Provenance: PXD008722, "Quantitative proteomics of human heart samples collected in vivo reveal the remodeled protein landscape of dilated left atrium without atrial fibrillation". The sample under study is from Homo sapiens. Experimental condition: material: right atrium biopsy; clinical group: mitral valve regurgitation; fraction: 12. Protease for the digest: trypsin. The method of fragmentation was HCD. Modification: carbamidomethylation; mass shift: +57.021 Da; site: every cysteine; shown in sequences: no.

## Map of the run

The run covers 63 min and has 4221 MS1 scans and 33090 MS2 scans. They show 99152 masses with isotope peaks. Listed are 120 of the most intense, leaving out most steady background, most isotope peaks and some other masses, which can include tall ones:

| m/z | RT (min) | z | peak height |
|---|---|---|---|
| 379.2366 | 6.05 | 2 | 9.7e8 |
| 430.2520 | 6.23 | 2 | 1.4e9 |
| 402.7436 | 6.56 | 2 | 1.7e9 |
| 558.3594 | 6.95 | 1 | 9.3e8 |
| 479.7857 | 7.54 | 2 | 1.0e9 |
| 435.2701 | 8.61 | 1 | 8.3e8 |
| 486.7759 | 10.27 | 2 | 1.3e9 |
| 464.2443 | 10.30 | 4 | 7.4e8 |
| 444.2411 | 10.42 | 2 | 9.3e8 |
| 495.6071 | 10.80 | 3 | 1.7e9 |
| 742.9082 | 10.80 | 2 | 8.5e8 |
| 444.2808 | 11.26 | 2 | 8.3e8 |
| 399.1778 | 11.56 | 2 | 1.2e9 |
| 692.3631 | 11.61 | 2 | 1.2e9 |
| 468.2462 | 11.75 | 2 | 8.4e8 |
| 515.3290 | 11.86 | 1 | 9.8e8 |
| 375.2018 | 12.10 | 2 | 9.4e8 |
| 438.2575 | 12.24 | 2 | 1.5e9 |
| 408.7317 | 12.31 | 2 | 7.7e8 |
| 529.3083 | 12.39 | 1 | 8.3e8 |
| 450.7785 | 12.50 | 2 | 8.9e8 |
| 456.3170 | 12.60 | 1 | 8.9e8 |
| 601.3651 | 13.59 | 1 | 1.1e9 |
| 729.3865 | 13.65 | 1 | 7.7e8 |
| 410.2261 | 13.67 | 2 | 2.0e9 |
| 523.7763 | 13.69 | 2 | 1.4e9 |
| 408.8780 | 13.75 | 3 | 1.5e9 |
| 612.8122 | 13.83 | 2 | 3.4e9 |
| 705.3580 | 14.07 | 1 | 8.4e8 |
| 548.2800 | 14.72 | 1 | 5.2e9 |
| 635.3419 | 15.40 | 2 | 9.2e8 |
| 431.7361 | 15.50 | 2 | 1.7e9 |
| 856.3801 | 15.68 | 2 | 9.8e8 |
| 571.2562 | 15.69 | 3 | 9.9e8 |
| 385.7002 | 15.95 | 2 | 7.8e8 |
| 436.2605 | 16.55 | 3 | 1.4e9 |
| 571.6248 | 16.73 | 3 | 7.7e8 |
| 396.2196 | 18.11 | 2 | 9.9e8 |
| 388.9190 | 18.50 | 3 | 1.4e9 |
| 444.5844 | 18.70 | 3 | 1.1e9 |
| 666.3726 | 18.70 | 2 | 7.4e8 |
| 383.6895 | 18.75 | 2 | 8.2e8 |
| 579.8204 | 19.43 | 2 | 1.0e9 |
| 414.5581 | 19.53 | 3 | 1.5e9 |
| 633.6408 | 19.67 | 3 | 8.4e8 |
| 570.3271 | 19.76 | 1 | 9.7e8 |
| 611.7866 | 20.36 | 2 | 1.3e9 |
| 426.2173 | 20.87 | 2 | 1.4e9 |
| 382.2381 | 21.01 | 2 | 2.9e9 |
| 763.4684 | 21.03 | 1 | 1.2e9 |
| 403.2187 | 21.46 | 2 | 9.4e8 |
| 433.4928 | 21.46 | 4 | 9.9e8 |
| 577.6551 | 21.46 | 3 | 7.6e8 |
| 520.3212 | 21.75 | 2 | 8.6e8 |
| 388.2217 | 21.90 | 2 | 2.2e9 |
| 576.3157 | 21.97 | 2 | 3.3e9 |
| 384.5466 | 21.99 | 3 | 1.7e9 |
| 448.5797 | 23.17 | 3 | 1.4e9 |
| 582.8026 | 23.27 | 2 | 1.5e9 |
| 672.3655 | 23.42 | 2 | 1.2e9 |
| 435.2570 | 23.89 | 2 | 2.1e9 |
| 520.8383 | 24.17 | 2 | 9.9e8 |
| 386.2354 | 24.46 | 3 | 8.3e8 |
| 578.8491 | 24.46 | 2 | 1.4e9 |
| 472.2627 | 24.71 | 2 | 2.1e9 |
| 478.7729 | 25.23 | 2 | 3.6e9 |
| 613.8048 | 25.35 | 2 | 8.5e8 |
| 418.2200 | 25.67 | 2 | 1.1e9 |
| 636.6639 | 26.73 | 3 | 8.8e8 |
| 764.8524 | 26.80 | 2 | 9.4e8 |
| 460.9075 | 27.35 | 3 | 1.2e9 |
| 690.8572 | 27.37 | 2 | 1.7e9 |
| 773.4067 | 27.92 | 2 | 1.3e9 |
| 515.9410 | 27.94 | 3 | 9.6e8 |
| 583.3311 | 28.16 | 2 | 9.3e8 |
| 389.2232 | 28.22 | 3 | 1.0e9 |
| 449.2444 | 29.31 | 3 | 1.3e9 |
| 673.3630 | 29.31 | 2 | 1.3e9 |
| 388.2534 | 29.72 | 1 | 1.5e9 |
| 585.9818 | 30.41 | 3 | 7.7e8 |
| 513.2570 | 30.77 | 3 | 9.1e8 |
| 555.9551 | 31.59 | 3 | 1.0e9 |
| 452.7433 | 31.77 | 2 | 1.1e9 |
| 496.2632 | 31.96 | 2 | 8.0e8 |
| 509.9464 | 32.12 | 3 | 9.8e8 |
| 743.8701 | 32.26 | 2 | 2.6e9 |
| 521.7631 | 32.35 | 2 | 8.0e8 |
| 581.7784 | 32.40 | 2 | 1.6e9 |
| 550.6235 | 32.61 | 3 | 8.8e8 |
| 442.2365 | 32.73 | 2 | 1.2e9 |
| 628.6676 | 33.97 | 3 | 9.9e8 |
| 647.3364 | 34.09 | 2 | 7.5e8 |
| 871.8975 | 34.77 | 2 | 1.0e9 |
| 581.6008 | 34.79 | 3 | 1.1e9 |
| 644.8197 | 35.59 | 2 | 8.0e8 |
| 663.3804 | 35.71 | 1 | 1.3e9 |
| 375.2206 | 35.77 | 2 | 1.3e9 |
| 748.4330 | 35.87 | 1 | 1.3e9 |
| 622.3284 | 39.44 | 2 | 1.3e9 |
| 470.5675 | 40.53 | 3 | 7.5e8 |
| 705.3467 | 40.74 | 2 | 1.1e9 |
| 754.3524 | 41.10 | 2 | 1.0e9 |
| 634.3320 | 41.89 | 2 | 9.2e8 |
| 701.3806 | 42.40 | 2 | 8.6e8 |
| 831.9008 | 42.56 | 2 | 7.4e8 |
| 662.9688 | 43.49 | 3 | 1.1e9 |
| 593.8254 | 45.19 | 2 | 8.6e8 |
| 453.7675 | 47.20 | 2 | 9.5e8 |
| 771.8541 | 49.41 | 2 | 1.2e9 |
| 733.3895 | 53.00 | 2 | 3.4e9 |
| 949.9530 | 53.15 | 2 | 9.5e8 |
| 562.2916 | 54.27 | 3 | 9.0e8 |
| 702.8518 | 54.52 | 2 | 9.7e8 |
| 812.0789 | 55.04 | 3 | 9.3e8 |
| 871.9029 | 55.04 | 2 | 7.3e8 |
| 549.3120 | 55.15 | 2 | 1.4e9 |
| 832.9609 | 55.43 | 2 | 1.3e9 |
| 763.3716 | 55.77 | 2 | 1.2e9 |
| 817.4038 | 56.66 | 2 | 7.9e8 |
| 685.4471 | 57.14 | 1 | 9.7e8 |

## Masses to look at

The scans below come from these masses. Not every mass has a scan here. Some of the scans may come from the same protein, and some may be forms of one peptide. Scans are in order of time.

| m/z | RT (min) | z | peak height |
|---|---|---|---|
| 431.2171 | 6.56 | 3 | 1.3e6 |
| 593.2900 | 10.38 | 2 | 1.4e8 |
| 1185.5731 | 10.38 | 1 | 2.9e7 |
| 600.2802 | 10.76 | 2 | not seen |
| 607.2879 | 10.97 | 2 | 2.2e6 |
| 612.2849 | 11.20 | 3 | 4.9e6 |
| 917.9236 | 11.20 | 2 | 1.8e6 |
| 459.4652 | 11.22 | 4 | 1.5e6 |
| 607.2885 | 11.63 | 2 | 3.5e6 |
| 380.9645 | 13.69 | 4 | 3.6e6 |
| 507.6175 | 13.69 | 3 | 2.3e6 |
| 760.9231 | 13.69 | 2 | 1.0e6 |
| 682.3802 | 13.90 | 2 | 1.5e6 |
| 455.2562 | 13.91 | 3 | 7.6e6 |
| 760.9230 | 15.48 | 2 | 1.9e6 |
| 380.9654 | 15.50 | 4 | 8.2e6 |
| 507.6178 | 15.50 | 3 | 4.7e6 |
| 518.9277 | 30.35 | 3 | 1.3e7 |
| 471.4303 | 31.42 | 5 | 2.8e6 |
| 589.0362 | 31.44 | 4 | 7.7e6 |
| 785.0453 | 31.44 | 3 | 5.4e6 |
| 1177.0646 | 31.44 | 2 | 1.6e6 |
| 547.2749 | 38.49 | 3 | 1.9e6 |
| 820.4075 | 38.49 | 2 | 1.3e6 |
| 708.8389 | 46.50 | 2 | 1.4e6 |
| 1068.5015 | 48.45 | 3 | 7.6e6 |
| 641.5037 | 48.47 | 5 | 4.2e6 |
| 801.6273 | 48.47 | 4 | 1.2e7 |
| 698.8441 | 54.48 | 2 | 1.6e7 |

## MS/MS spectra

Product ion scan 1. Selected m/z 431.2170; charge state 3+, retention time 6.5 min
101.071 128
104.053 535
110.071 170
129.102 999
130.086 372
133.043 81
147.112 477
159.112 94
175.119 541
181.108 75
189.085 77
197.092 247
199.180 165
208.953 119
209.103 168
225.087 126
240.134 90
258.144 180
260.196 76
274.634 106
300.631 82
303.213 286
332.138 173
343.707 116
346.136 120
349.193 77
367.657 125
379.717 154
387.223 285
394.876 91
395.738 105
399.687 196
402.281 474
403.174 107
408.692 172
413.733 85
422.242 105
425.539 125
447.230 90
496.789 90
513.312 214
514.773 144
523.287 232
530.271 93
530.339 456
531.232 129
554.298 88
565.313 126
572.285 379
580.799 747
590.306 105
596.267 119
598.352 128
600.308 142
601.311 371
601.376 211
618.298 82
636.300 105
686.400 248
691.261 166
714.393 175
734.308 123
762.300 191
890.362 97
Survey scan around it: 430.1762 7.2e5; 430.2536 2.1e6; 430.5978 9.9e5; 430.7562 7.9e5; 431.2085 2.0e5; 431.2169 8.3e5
Top candidate: MDRQCAQVKR
Reliability: firm
Protein: Caveolae-associated protein 2 (CAVIN2, O95810)
Peaks accounted for: 101.071 = imm(Q); 104.053 = imm(M); 133.043 = imm(C(cam)); 175.119 = y1; 303.213 = y2; 346.136 = b5++; 349.193 = y8+++; 402.281 = y3; 403.174 = b3; 425.539 = precursor-NH3+++; 513.312 = y4-NH3; 514.773 = y8-NH3++; 523.287 = y8++; 530.339 = y4; 531.232 = b4; 572.285 = y9-NH3++; 580.799 = y9++; 601.376 = y5; 691.261 = b5; 734.308 = a6; 762.300 = b6; 890.362 = b7

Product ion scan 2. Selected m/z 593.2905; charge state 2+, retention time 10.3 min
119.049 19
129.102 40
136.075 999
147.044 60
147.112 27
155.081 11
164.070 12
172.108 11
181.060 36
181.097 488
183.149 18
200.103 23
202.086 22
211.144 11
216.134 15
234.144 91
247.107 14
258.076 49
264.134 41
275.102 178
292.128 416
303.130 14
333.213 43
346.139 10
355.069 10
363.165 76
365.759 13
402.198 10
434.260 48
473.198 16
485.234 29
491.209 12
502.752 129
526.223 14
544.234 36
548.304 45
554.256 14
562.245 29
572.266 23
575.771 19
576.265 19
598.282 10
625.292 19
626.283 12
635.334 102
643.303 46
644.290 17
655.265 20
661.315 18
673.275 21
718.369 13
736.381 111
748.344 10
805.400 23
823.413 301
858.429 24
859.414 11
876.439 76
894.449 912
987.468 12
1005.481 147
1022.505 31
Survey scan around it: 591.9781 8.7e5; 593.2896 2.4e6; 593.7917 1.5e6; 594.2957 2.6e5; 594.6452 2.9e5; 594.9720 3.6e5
Top candidate: YQASTSNTVSK
Reliability: firm
Protein: Caveolae-associated protein 2 (CAVIN2, O95810)
Peaks accounted for: 129.102 = y1-H2O; 136.075 = imm(Y); 147.112 = y1; 172.108 = internal QA-CO; 200.103 = internal QA; 216.134 = y2-H2O; 234.144 = y2; 264.134 = a2; 275.102 = b2-NH3; 292.128 = b2; 303.130 = internal TSN; 333.213 = y3; 346.139 = b3-NH3; 363.165 = b3; 402.198 = internal SNTV; 434.260 = y4; 502.752 = y10-H2O++; 548.304 = y5; 635.334 = y6; 718.369 = y7-H2O; 736.381 = y7; 805.400 = y8-H2O; 823.413 = y8; 876.439 = y9-H2O; 894.449 = y9; 1005.481 = y10-NH3; 1022.505 = y10

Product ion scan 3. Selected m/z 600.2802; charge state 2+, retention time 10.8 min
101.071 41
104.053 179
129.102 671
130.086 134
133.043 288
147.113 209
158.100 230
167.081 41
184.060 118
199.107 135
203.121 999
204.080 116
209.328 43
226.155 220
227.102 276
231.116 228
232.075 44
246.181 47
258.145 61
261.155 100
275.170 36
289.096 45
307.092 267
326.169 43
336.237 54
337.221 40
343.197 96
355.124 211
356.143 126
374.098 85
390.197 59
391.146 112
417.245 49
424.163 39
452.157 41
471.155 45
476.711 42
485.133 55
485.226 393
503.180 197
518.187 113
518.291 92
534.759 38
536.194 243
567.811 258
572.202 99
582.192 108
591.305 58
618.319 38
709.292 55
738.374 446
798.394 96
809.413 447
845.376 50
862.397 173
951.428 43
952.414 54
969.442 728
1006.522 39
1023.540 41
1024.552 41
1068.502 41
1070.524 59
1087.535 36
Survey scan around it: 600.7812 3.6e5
Top candidate: MVCAGYKEGGK
Reliability: firm
Protein: Plasma kallikrein (KLKB1, P03952)
Peaks accounted for: 104.053 = imm(M); 129.102 = y1-H2O; 130.086 = y1-NH3; 133.043 = imm(C(cam)); 147.113 = y1; 203.121 = a2; 204.080 = internal CA-CO; 231.116 = b2; 232.075 = internal CA; 258.145 = internal KE; 261.155 = y3; 289.096 = internal CAG; 390.197 = y4; 391.146 = b3; 452.157 = internal CAGY; 476.711 = y9-NH3++; 485.226 = y9++; 518.291 = y5; 534.759 = y10++; 738.374 = y7; 809.413 = y8; 951.428 = y9-H2O; 952.414 = y9-NH3; 969.442 = y9; 1068.502 = y10

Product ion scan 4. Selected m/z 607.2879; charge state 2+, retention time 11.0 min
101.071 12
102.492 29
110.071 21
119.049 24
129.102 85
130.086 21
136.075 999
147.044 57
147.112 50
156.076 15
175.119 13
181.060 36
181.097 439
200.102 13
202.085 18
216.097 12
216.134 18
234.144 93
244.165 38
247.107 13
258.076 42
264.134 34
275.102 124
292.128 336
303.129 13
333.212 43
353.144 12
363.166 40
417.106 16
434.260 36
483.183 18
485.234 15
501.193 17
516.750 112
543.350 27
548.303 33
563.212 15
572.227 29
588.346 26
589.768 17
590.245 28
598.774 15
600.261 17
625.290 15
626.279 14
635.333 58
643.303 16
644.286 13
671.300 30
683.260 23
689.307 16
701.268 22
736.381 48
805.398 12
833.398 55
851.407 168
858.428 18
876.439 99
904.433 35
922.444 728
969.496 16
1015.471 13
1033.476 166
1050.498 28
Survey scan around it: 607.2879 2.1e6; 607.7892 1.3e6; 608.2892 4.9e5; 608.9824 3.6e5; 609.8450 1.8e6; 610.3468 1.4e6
Relative to scan 2, this peptide measures about 27.99 Da heavier. Recurring here: scan 2's b3, y1, y2, y3, y4, y5, y6 and y7. Shifted by that mass: that scan's y8 to 851.407, y9 to 922.444, y10 to 1050.498.
Top candidate: YQAS(+27.99)TSNTVSK
Reliability: good
Protein: Caveolae-associated protein 2 (CAVIN2, O95810)
Peaks accounted for: 101.071 = imm(Q); 129.102 = y1-H2O; 130.086 = y1-NH3; 136.075 = imm(Y); 147.112 = y1; 200.102 = internal QA; 216.097 = internal NT; 216.134 = y2-H2O; 234.144 = y2; 264.134 = a2; 275.102 = b2-NH3; 292.128 = b2; 303.129 = internal TSN; 333.212 = y3; 363.166 = b3; 434.260 = y4; 516.750 = y10-H2O++; 548.303 = y5; 598.774 = precursor-NH3++; 635.333 = y6; 736.381 = y7; 833.398 = y8-H2O; 851.407 = y8; 904.433 = y9-H2O; 922.444 = y9; 1033.476 = y10-NH3; 1050.498 = y10

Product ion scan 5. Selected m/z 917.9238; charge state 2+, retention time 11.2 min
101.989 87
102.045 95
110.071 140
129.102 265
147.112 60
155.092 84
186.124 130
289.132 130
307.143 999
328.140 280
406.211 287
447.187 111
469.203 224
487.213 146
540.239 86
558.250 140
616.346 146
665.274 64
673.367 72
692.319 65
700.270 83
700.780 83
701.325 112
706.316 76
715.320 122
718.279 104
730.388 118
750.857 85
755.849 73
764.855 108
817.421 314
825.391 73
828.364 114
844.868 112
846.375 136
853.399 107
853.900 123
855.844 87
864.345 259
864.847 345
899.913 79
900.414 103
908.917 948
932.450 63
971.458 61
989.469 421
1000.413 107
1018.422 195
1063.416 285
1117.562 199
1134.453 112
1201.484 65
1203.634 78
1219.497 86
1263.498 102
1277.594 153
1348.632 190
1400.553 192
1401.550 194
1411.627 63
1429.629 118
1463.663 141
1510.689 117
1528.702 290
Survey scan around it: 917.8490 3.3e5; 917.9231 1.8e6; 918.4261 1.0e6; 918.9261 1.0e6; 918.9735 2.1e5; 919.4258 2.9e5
Top candidate: EGGKDACKGDSGGPLVCK
Reliability: firm
Protein: Plasma kallikrein (KLKB1, P03952)
Peaks accounted for: 129.102 = y1-H2O; 147.112 = y1; 186.124 = internal GK; 289.132 = y2-H2O; 307.143 = y2; 406.211 = y3; 469.203 = b5-H2O; 487.213 = b5; 540.239 = b6-H2O; 558.250 = b6; 616.346 = y5; 673.367 = y6; 700.270 = b7-H2O; 706.316 = b15-H2O++; 715.320 = b15++; 718.279 = b7; 730.388 = y7; 755.849 = b16-H2O++; 764.855 = b16++; 817.421 = y8; 828.364 = b8-H2O; 844.868 = b17++; 846.375 = b8; 853.399 = y17++; 853.900 = y17++ M+1; 908.917 = precursor-H2O++; 932.450 = y9; 971.458 = y10-H2O; 989.469 = y10; 1000.413 = b10-H2O; 1018.422 = b10; 1117.562 = y11; 1201.484 = b13-H2O; 1219.497 = b13; 1277.594 = y12; 1348.632 = y13; 1411.627 = b15-H2O; 1429.629 = b15; 1463.663 = y14; 1510.689 = b16-H2O; 1528.702 = b16

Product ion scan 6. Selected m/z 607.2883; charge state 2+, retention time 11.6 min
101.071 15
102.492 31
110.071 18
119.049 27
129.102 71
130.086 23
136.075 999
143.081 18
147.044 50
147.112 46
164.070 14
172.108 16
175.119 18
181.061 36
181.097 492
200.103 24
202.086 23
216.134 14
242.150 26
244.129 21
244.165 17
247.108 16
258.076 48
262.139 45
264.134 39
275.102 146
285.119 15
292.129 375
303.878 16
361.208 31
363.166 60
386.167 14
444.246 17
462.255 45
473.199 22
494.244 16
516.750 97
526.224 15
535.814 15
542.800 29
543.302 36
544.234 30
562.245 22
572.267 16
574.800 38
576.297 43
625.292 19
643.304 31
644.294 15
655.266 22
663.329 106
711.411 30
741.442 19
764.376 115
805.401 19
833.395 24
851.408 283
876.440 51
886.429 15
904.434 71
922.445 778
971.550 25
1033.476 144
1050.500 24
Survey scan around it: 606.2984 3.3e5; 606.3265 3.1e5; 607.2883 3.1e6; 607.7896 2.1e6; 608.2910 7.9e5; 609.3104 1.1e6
Same precursor as scan 4. A modification may sit on another residue here, which would move the fragments between the two sites. Shared peaks include scan 4's b2, b3, y1, y8, y9 and y10.
Top candidate: YQASTSNTVS(+27.99)K
Reliability: good
Protein: Caveolae-associated protein 2 (CAVIN2, O95810)
Peaks accounted for: 101.071 = imm(Q); 129.102 = y1-H2O; 130.086 = y1-NH3; 136.075 = imm(Y); 147.112 = y1; 172.108 = internal QA-CO; 200.103 = internal QA; 244.129 = y2-H2O; 262.139 = y2; 264.134 = a2; 275.102 = b2-NH3; 292.129 = b2; 361.208 = y3; 363.166 = b3; 444.246 = y4-H2O; 462.255 = y4; 516.750 = y10-H2O++; 576.297 = y5; 663.329 = y6; 764.376 = y7; 833.395 = y8-H2O; 851.408 = y8; 904.434 = y9-H2O; 922.445 = y9; 1033.476 = y10-NH3; 1050.500 = y10

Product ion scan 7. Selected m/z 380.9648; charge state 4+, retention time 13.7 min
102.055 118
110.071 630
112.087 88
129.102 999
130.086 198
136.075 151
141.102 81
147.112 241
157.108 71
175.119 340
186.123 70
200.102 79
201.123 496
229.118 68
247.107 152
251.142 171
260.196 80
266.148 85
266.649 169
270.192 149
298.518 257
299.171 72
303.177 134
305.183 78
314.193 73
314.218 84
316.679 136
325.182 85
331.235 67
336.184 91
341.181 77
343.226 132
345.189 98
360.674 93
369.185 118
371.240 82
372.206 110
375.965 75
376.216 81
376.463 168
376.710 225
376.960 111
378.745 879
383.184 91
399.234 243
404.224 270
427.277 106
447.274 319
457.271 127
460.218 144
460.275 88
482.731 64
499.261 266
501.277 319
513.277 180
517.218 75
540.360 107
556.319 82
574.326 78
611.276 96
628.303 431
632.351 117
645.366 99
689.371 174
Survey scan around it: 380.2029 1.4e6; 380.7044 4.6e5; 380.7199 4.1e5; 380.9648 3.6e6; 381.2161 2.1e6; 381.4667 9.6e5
Top candidate: RLENN(+0.98)HAQLLRR
Reliability: good
Other candidates: RLEN(+0.98)NHAQLLRR, speculative
The doubt is over which residue is modified.
Protein: Caveolae-associated protein 2 (CAVIN2, O95810)
Fragments explained for the leading candidate: 102.055 = imm(E); 110.071 = imm(H); 112.087 = imm(R-NH3); 157.108 = y1-H2O; 175.119 = y1; 200.102 = internal AQ; 270.192 = b2; 298.518 = y7+++; 314.193 = y2-NH3; 343.226 = y5++; 371.240 = a3; 376.463 = precursor-H2O++++; 376.710 = precursor-NH3++++; 376.960 = precursor-NH3++++ M+1; 378.745 = y6++; 383.184 = b6++; 399.234 = b3; 427.277 = y3-NH3; 447.274 = y7++; 482.731 = b8++; 513.277 = b4; 540.360 = y4-NH3; 611.276 = b5-NH3; 628.303 = b5

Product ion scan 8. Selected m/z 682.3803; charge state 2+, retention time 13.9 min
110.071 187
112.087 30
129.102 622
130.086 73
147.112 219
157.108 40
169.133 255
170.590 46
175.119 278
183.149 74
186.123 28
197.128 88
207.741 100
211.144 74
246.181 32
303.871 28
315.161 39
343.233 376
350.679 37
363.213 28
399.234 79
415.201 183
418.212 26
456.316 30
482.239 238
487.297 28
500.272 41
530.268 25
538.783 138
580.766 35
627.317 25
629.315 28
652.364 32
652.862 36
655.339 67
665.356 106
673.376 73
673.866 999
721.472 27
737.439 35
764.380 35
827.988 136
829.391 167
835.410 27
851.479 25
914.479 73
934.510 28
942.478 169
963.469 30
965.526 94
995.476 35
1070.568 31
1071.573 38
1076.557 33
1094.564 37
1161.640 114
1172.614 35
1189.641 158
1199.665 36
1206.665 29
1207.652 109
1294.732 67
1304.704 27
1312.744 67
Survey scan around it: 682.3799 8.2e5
Top candidate: RLENNHAQLLR
Reliability: firm
Protein: Caveolae-associated protein 2 (CAVIN2, O95810)
Peaks accounted for: 110.071 = imm(H); 112.087 = imm(R-NH3); 157.108 = y1-H2O; 175.119 = y1; 399.234 = b3; 418.212 = b7++; 482.239 = b8++; 530.268 = b9-NH3++; 538.783 = b9++; 627.317 = b5; 673.376 = precursor-H2O++; 673.866 = precursor-NH3++; 737.439 = y6; 764.380 = b6; 835.410 = b7; 851.479 = y7; 963.469 = b8; 965.526 = y8; 1076.557 = b9; 1094.564 = y9; 1161.640 = a10; 1172.614 = b10-NH3; 1189.641 = b10; 1207.652 = y10

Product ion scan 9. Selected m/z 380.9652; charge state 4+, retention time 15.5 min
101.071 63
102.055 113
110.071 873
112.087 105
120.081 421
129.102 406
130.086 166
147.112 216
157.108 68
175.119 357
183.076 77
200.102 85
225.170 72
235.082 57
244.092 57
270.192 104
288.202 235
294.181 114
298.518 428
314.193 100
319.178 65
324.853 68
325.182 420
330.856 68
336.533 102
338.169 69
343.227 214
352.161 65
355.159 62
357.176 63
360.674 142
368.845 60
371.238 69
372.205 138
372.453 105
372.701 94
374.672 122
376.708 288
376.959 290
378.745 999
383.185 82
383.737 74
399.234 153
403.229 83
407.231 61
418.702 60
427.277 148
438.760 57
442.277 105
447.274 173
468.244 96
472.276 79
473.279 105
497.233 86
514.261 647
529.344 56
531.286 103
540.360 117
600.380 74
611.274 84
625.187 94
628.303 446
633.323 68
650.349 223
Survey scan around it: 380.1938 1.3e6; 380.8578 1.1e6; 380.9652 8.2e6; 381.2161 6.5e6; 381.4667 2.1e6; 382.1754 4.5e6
The same precursor as scan 7, but 2 min later. A modification may sit on another residue here, which would move the fragments between the two sites. Recurring here: scan 7's b3, b5, b6++, y1, y5++, y6++, y7++ and y7+++.
Top candidate: RLEN(+0.98)NHAQLLRR
Reliability: fair
Other candidates: RLENN(+0.98)HAQLLRR, speculative
The doubt is over which residue is modified.
Protein: Caveolae-associated protein 2 (CAVIN2, O95810)
Fragments explained for the leading candidate: 101.071 = imm(Q); 102.055 = imm(E); 110.071 = imm(H); 112.087 = imm(R-NH3); 157.108 = y1-H2O; 175.119 = y1; 200.102 = internal AQ; 270.192 = b2; 298.518 = y7+++; 314.193 = y2-NH3; 336.533 = y8+++; 343.227 = y5++; 371.238 = a3; 374.672 = b6-NH3++; 376.708 = precursor-NH3++++; 376.959 = precursor-NH3++++ M+1; 378.745 = y6++; 383.185 = b6++; 399.234 = b3; 418.702 = b7++; 427.277 = y3-NH3; 438.760 = y7-NH3++; 447.274 = y7++; 497.233 = b4-NH3; 514.261 = b4; 540.360 = y4-NH3; 611.274 = b5-NH3; 628.303 = b5

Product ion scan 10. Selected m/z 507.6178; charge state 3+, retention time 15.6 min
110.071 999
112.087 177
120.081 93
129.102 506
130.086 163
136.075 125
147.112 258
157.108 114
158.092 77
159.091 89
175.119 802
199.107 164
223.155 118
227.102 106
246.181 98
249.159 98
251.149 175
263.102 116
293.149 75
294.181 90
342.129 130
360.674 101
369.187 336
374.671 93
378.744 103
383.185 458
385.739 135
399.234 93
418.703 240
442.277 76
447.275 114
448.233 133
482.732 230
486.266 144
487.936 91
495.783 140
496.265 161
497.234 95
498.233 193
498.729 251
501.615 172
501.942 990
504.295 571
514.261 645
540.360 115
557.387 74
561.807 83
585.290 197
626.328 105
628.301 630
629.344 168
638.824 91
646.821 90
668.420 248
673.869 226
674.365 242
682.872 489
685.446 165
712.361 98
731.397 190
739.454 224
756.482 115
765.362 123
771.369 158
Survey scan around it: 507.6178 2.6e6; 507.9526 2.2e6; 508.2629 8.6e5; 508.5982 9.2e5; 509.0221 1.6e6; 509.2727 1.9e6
Same neutral mass as scan 7, at another charge, but 2 min later. A modification may sit on another residue here, which would move the fragments between the two sites. Recurring here: scan 7's b3, b5, b6++, b8++, y1, y6++ and y7++.
Top candidate: RLEN(+0.98)NHAQLLRR
Reliability: firm
Protein: Caveolae-associated protein 2 (CAVIN2, O95810)
Peaks accounted for: 110.071 = imm(H); 112.087 = imm(R-NH3); 157.108 = y1-H2O; 158.092 = y1-NH3; 175.119 = y1; 374.671 = b6-NH3++; 378.744 = y6++; 383.185 = b6++; 399.234 = b3; 418.703 = b7++; 447.275 = y7++; 482.732 = b8++; 486.266 = a4; 495.783 = y8-NH3++; 497.234 = b4-NH3; 501.615 = precursor-H2O+++; 501.942 = precursor-NH3+++; 504.295 = y8++; 514.261 = b4; 540.360 = y4-NH3; 557.387 = y4; 561.807 = y9++; 626.328 = y10++; 628.301 = b5; 668.420 = y5-NH3; 673.869 = b11++; 674.365 = y11-NH3++; 682.872 = y11++; 685.446 = y5; 739.454 = y6-NH3; 756.482 = y6; 765.362 = b6

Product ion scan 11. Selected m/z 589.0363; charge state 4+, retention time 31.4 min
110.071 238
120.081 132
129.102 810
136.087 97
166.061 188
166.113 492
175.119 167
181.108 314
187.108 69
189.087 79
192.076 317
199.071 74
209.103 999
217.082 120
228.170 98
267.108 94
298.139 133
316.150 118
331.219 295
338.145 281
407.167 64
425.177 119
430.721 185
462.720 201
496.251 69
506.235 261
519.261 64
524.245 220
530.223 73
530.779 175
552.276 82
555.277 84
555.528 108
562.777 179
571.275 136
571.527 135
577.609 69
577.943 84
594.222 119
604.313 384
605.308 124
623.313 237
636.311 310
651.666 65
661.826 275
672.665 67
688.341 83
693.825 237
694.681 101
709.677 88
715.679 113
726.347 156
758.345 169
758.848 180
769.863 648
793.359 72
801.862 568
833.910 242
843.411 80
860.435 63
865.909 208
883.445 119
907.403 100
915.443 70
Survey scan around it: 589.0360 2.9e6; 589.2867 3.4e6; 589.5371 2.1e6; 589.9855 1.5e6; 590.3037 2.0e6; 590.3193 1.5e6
Top candidate: AHESVVKSEDFSLPAYM(+15.99)DRR
Reliability: firm
Protein: Cytochrome c oxidase subunit 4 isoform 1, mitochondrial (COX4I1, P13073)
Peaks accounted for: 110.071 = imm(H); 120.081 = imm(F); 166.113 = y2++; 175.119 = y1; 181.108 = a2; 187.108 = internal SV; 189.087 = internal ES-CO; 199.071 = internal ES-H2O; 209.103 = b2; 217.082 = internal ES; 228.170 = internal VK; 267.108 = internal HE; 298.139 = internal ESV-H2O; 316.150 = internal ESV; 331.219 = y2; 338.145 = b3; 407.167 = b4-H2O; 425.177 = b4; 430.721 = y7-CH4SO++; 462.720 = y7++; 496.251 = a5; 506.235 = b5-H2O; 519.261 = y8++; 524.245 = b5; 530.779 = y9-CH4SO++; 562.777 = y9++; 571.275 = y19++++; 571.527 = y19++++ M+1; 577.609 = y14+++; 577.943 = y14+++ M+1; 594.222 = internal PAYM(+15.99)D; 604.313 = y10-CH4SO++; 605.308 = b6-H2O; 623.313 = b6; 636.311 = y10++; 661.826 = y11-CH4SO++; 672.665 = y17+++; 693.825 = y11++; 715.679 = y18+++; 726.347 = y12-CH4SO++; 758.345 = y12++; 758.848 = y12++ M+1; 769.863 = y13-CH4SO++; 801.862 = y13++; 833.910 = y14-CH4SO++; 860.435 = y7-CH4SO; 865.909 = y14++; 883.445 = y15-CH4SO++; 907.403 = y7-NH3; 915.443 = y15++

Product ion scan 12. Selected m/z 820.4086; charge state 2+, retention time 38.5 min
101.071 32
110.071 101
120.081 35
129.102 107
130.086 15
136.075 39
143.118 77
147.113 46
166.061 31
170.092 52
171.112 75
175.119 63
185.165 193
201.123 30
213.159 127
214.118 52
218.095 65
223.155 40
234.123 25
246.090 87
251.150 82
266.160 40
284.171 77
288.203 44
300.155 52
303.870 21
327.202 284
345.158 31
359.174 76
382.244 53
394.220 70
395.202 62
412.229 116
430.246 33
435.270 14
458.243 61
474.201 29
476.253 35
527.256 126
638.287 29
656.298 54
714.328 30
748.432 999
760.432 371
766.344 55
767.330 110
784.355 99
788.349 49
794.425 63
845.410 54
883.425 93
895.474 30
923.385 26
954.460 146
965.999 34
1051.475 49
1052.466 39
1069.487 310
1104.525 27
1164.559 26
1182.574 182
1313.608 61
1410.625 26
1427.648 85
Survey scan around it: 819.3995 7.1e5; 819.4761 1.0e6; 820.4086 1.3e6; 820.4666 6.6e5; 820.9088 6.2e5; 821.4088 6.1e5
Top candidate: LVNMLDAVQEN(+0.98)QHK
Reliability: firm
Protein: Caveolae-associated protein 2 (CAVIN2, O95810)
Peaks accounted for: 101.071 = imm(Q); 110.071 = imm(H); 129.102 = y1-H2O; 130.086 = y1-NH3; 143.118 = internal AV-CO; 147.113 = y1; 171.112 = internal AV; 185.165 = a2; 213.159 = b2; 214.118 = internal VN; 218.095 = internal NM-CO; 246.090 = internal NM; 266.160 = y2-H2O; 284.171 = y2; 300.155 = internal LDA; 327.202 = b3; 345.158 = internal VNM; 359.174 = internal NML; 394.220 = y3-H2O; 395.202 = y3-NH3; 412.229 = y3; 430.246 = a4; 458.243 = b4; 474.201 = internal NMLD; 527.256 = y4; 638.287 = y5-H2O; 656.298 = y5; 714.328 = y12++; 766.344 = y6-H2O; 767.330 = y6-NH3; 784.355 = y6; 883.425 = y7; 954.460 = y8; 1051.475 = y9-H2O; 1052.466 = y9-NH3; 1069.487 = y9; 1164.559 = y10-H2O; 1182.574 = y10; 1313.608 = y11; 1410.625 = y12-NH3; 1427.648 = y12

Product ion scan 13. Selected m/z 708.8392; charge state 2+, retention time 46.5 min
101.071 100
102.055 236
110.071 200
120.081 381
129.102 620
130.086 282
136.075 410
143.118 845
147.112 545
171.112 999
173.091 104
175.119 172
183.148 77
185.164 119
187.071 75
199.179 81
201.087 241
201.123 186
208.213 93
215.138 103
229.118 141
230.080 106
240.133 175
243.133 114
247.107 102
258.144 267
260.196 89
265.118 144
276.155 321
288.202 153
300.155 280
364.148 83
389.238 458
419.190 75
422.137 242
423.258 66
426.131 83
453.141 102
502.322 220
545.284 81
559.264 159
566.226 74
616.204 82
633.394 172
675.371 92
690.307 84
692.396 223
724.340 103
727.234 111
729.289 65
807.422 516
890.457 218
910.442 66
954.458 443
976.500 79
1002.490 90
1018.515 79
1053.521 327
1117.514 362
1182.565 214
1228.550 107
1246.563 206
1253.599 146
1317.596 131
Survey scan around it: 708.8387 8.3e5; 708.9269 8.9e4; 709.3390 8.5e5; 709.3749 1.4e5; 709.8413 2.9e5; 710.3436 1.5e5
Top candidate: VAEYM(+15.99)DW(+3.99)ILEK
Reliability: good
Protein: Plasma kallikrein (KLKB1, P03952)
Peaks accounted for: 102.055 = imm(E); 129.102 = y1-H2O; 130.086 = y1-NH3; 136.075 = imm(Y); 143.118 = a2; 147.112 = y1; 171.112 = b2; 173.091 = internal AE-CO; 201.087 = internal AE; 215.138 = internal LE-CO; 243.133 = internal LE; 258.144 = y2-H2O; 276.155 = y2; 300.155 = b3; 364.148 = internal AEY; 389.238 = y3; 419.190 = internal DW(+3.99)I; 426.131 = internal YM(+15.99)D; 453.141 = internal M(+15.99)DW(+3.99); 502.322 = y4; 559.264 = y8++; 566.226 = internal M(+15.99)DW(+3.99)I; 616.204 = internal YM(+15.99)DW(+3.99); 675.371 = y5-NH3; 692.396 = y5; 807.422 = y6; 890.457 = y7-CH4SO; 954.458 = y7; 1053.521 = y8-CH4SO; 1117.514 = y8; 1182.565 = y9-CH4SO; 1228.550 = y9-H2O; 1246.563 = y9; 1253.599 = y10-CH4SO; 1317.596 = y10

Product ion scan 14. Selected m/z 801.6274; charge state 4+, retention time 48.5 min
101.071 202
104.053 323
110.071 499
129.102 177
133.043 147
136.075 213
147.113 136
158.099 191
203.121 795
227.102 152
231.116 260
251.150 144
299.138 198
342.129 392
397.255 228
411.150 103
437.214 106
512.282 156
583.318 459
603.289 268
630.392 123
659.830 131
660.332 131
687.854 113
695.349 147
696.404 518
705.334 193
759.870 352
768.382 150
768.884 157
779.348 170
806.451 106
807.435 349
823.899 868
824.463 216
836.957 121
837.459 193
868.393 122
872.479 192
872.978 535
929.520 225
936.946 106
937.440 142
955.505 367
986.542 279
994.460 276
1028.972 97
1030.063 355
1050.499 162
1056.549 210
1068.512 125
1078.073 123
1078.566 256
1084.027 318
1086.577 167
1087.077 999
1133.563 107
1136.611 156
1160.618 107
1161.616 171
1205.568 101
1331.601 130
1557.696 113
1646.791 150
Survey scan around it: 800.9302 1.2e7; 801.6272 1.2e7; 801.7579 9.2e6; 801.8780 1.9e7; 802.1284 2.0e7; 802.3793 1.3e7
Top candidate: YYQHLYSIHLAEQPEDCTMQLADHIK
Reliability: firm
Protein: Dynactin subunit 1 (DCTN1, Q14203)
Peaks accounted for: 101.071 = imm(Q); 104.053 = imm(M); 110.071 = imm(H); 129.102 = y1-H2O; 133.043 = imm(C(cam)); 136.075 = imm(Y); 147.113 = y1; 227.102 = internal PE; 251.150 = internal HL; 299.138 = a2; 342.129 = internal PED; 397.255 = y3; 437.214 = internal LADH; 512.282 = y4; 583.318 = y5; 603.289 = b9++; 659.830 = b10++; 660.332 = b10++ M+1; 695.349 = b11++; 696.404 = y6; 705.334 = b5; 759.870 = b12++; 779.348 = y13++; 806.451 = y7-H2O; 807.435 = y7-NH3; 823.899 = b13++; 824.463 = y7; 868.393 = b6; 936.946 = b15++; 955.505 = y8; 994.460 = b16++; 1050.499 = b8-H2O; 1056.549 = y9; 1068.512 = b8; 1205.568 = b9; 1331.601 = y11; 1557.696 = y13; 1646.791 = b13

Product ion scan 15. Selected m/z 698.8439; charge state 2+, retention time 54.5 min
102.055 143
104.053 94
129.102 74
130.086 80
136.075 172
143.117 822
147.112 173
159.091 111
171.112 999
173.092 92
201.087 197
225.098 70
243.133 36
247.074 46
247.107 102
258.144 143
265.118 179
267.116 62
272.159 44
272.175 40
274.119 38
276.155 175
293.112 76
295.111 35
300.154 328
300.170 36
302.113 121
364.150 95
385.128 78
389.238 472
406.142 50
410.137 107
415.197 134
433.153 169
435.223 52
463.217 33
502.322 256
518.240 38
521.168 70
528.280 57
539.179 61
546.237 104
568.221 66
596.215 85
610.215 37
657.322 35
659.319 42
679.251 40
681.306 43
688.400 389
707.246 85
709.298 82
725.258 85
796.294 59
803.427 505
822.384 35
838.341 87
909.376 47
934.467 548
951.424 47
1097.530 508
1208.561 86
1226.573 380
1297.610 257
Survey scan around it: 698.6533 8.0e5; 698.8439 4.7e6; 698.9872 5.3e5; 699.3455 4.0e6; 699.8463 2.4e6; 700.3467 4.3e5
Compared with scan 13, this peptide measures about 19.99 Da lighter. Recurring here: that scan's b2, b3, y1, y2, y3 and y4. Moved by the same mass: that scan's y7 to 934.467, y8 to 1097.530, y9 to 1226.573, y10 to 1297.610.
Top candidate: VAEYMDWILEK
Reliability: firm
Protein: Plasma kallikrein (KLKB1, P03952)
Peaks accounted for: 102.055 = imm(E); 104.053 = imm(M); 129.102 = y1-H2O; 130.086 = y1-NH3; 136.075 = imm(Y); 143.117 = a2; 147.112 = y1; 159.091 = imm(W); 171.112 = b2; 173.092 = internal AE-CO; 201.087 = internal AE; 243.133 = internal LE; 247.074 = internal MD; 258.144 = y2-H2O; 265.118 = internal EY-CO; 267.116 = internal YM-CO; 272.159 = a3; 272.175 = internal WI-CO; 274.119 = internal DW-CO; 276.155 = y2; 293.112 = internal EY; 295.111 = internal YM; 300.154 = b3; 300.170 = internal WI; 302.113 = internal DW; 364.150 = internal AEY; 389.238 = y3; 410.137 = internal YMD; 415.197 = internal DWI; 433.153 = internal MDW; 435.223 = a4; 463.217 = b4; 502.322 = y4; 528.280 = internal DWIL; 539.179 = internal EYMD; 546.237 = internal MDWI; 596.215 = internal YMDW; 688.400 = y5; 803.427 = y6; 934.467 = y7; 1097.530 = y8; 1208.561 = y9-H2O; 1226.573 = y9; 1297.610 = y10

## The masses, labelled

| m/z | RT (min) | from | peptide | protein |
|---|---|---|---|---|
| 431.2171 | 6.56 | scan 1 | MDRQCAQVKR | CAVIN2 |
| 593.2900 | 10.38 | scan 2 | YQASTSNTVSK | CAVIN2 |
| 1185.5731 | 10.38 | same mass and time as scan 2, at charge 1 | YQASTSNTVSK | CAVIN2 |
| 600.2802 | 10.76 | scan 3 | MVCAGYKEGGK | KLKB1 |
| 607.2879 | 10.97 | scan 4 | YQAS(+27.99)TSNTVSK | CAVIN2 |
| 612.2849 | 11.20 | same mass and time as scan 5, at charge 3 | EGGKDACKGDSGGPLVCK | KLKB1 |
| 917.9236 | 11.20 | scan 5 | EGGKDACKGDSGGPLVCK | KLKB1 |
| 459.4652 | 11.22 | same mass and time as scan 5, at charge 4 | EGGKDACKGDSGGPLVCK | KLKB1 |
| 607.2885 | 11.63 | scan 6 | YQASTSNTVS(+27.99)K | CAVIN2 |
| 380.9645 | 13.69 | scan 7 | RLENN(+0.98)HAQLLRR (site uncertain) | CAVIN2 |
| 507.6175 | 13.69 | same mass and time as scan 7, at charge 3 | RLENN(+0.98)HAQLLRR (site uncertain) | CAVIN2 |
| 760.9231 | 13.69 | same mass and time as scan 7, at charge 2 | RLENN(+0.98)HAQLLRR (site uncertain) | CAVIN2 |
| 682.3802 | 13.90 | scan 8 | RLENNHAQLLR | CAVIN2 |
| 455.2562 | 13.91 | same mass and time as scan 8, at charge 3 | RLENNHAQLLR | CAVIN2 |
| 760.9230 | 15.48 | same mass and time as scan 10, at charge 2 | RLEN(+0.98)NHAQLLRR | CAVIN2 |
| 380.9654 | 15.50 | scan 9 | RLEN(+0.98)NHAQLLRR (site uncertain) | CAVIN2 |
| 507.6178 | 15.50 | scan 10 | RLEN(+0.98)NHAQLLRR | CAVIN2 |
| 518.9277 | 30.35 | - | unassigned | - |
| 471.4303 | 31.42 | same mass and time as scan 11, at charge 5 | AHESVVKSEDFSLPAYM(+15.99)DRR | COX4I1 |
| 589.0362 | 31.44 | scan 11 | AHESVVKSEDFSLPAYM(+15.99)DRR | COX4I1 |
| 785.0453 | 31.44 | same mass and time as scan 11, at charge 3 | AHESVVKSEDFSLPAYM(+15.99)DRR | COX4I1 |
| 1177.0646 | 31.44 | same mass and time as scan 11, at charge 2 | AHESVVKSEDFSLPAYM(+15.99)DRR | COX4I1 |
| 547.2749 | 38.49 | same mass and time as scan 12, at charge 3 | LVNMLDAVQEN(+0.98)QHK | CAVIN2 |
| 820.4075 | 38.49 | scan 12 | LVNMLDAVQEN(+0.98)QHK | CAVIN2 |
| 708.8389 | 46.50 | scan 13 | VAEYM(+15.99)DW(+3.99)ILEK | KLKB1 |
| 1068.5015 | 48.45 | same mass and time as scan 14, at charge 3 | YYQHLYSIHLAEQPEDCTMQLADHIK | DCTN1 |
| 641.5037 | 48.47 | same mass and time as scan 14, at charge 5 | YYQHLYSIHLAEQPEDCTMQLADHIK | DCTN1 |
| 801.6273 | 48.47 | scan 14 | YYQHLYSIHLAEQPEDCTMQLADHIK | DCTN1 |
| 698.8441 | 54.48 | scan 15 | VAEYMDWILEK | KLKB1 |

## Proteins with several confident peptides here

- Scans 1, 2, 4, 6, 7, 8, 9, 10 and 12: 5 peptides of Caveolae-associated protein 2 (CAVIN2, O95810). These scans cover residues 65-78, 103-113 and 132-152 of its 425 residues.
- Scans 3, 5, 13 and 15: 3 peptides of Plasma kallikrein (KLKB1, P03952). These scans cover residues 561-585 and 614-624 of its 638 residues.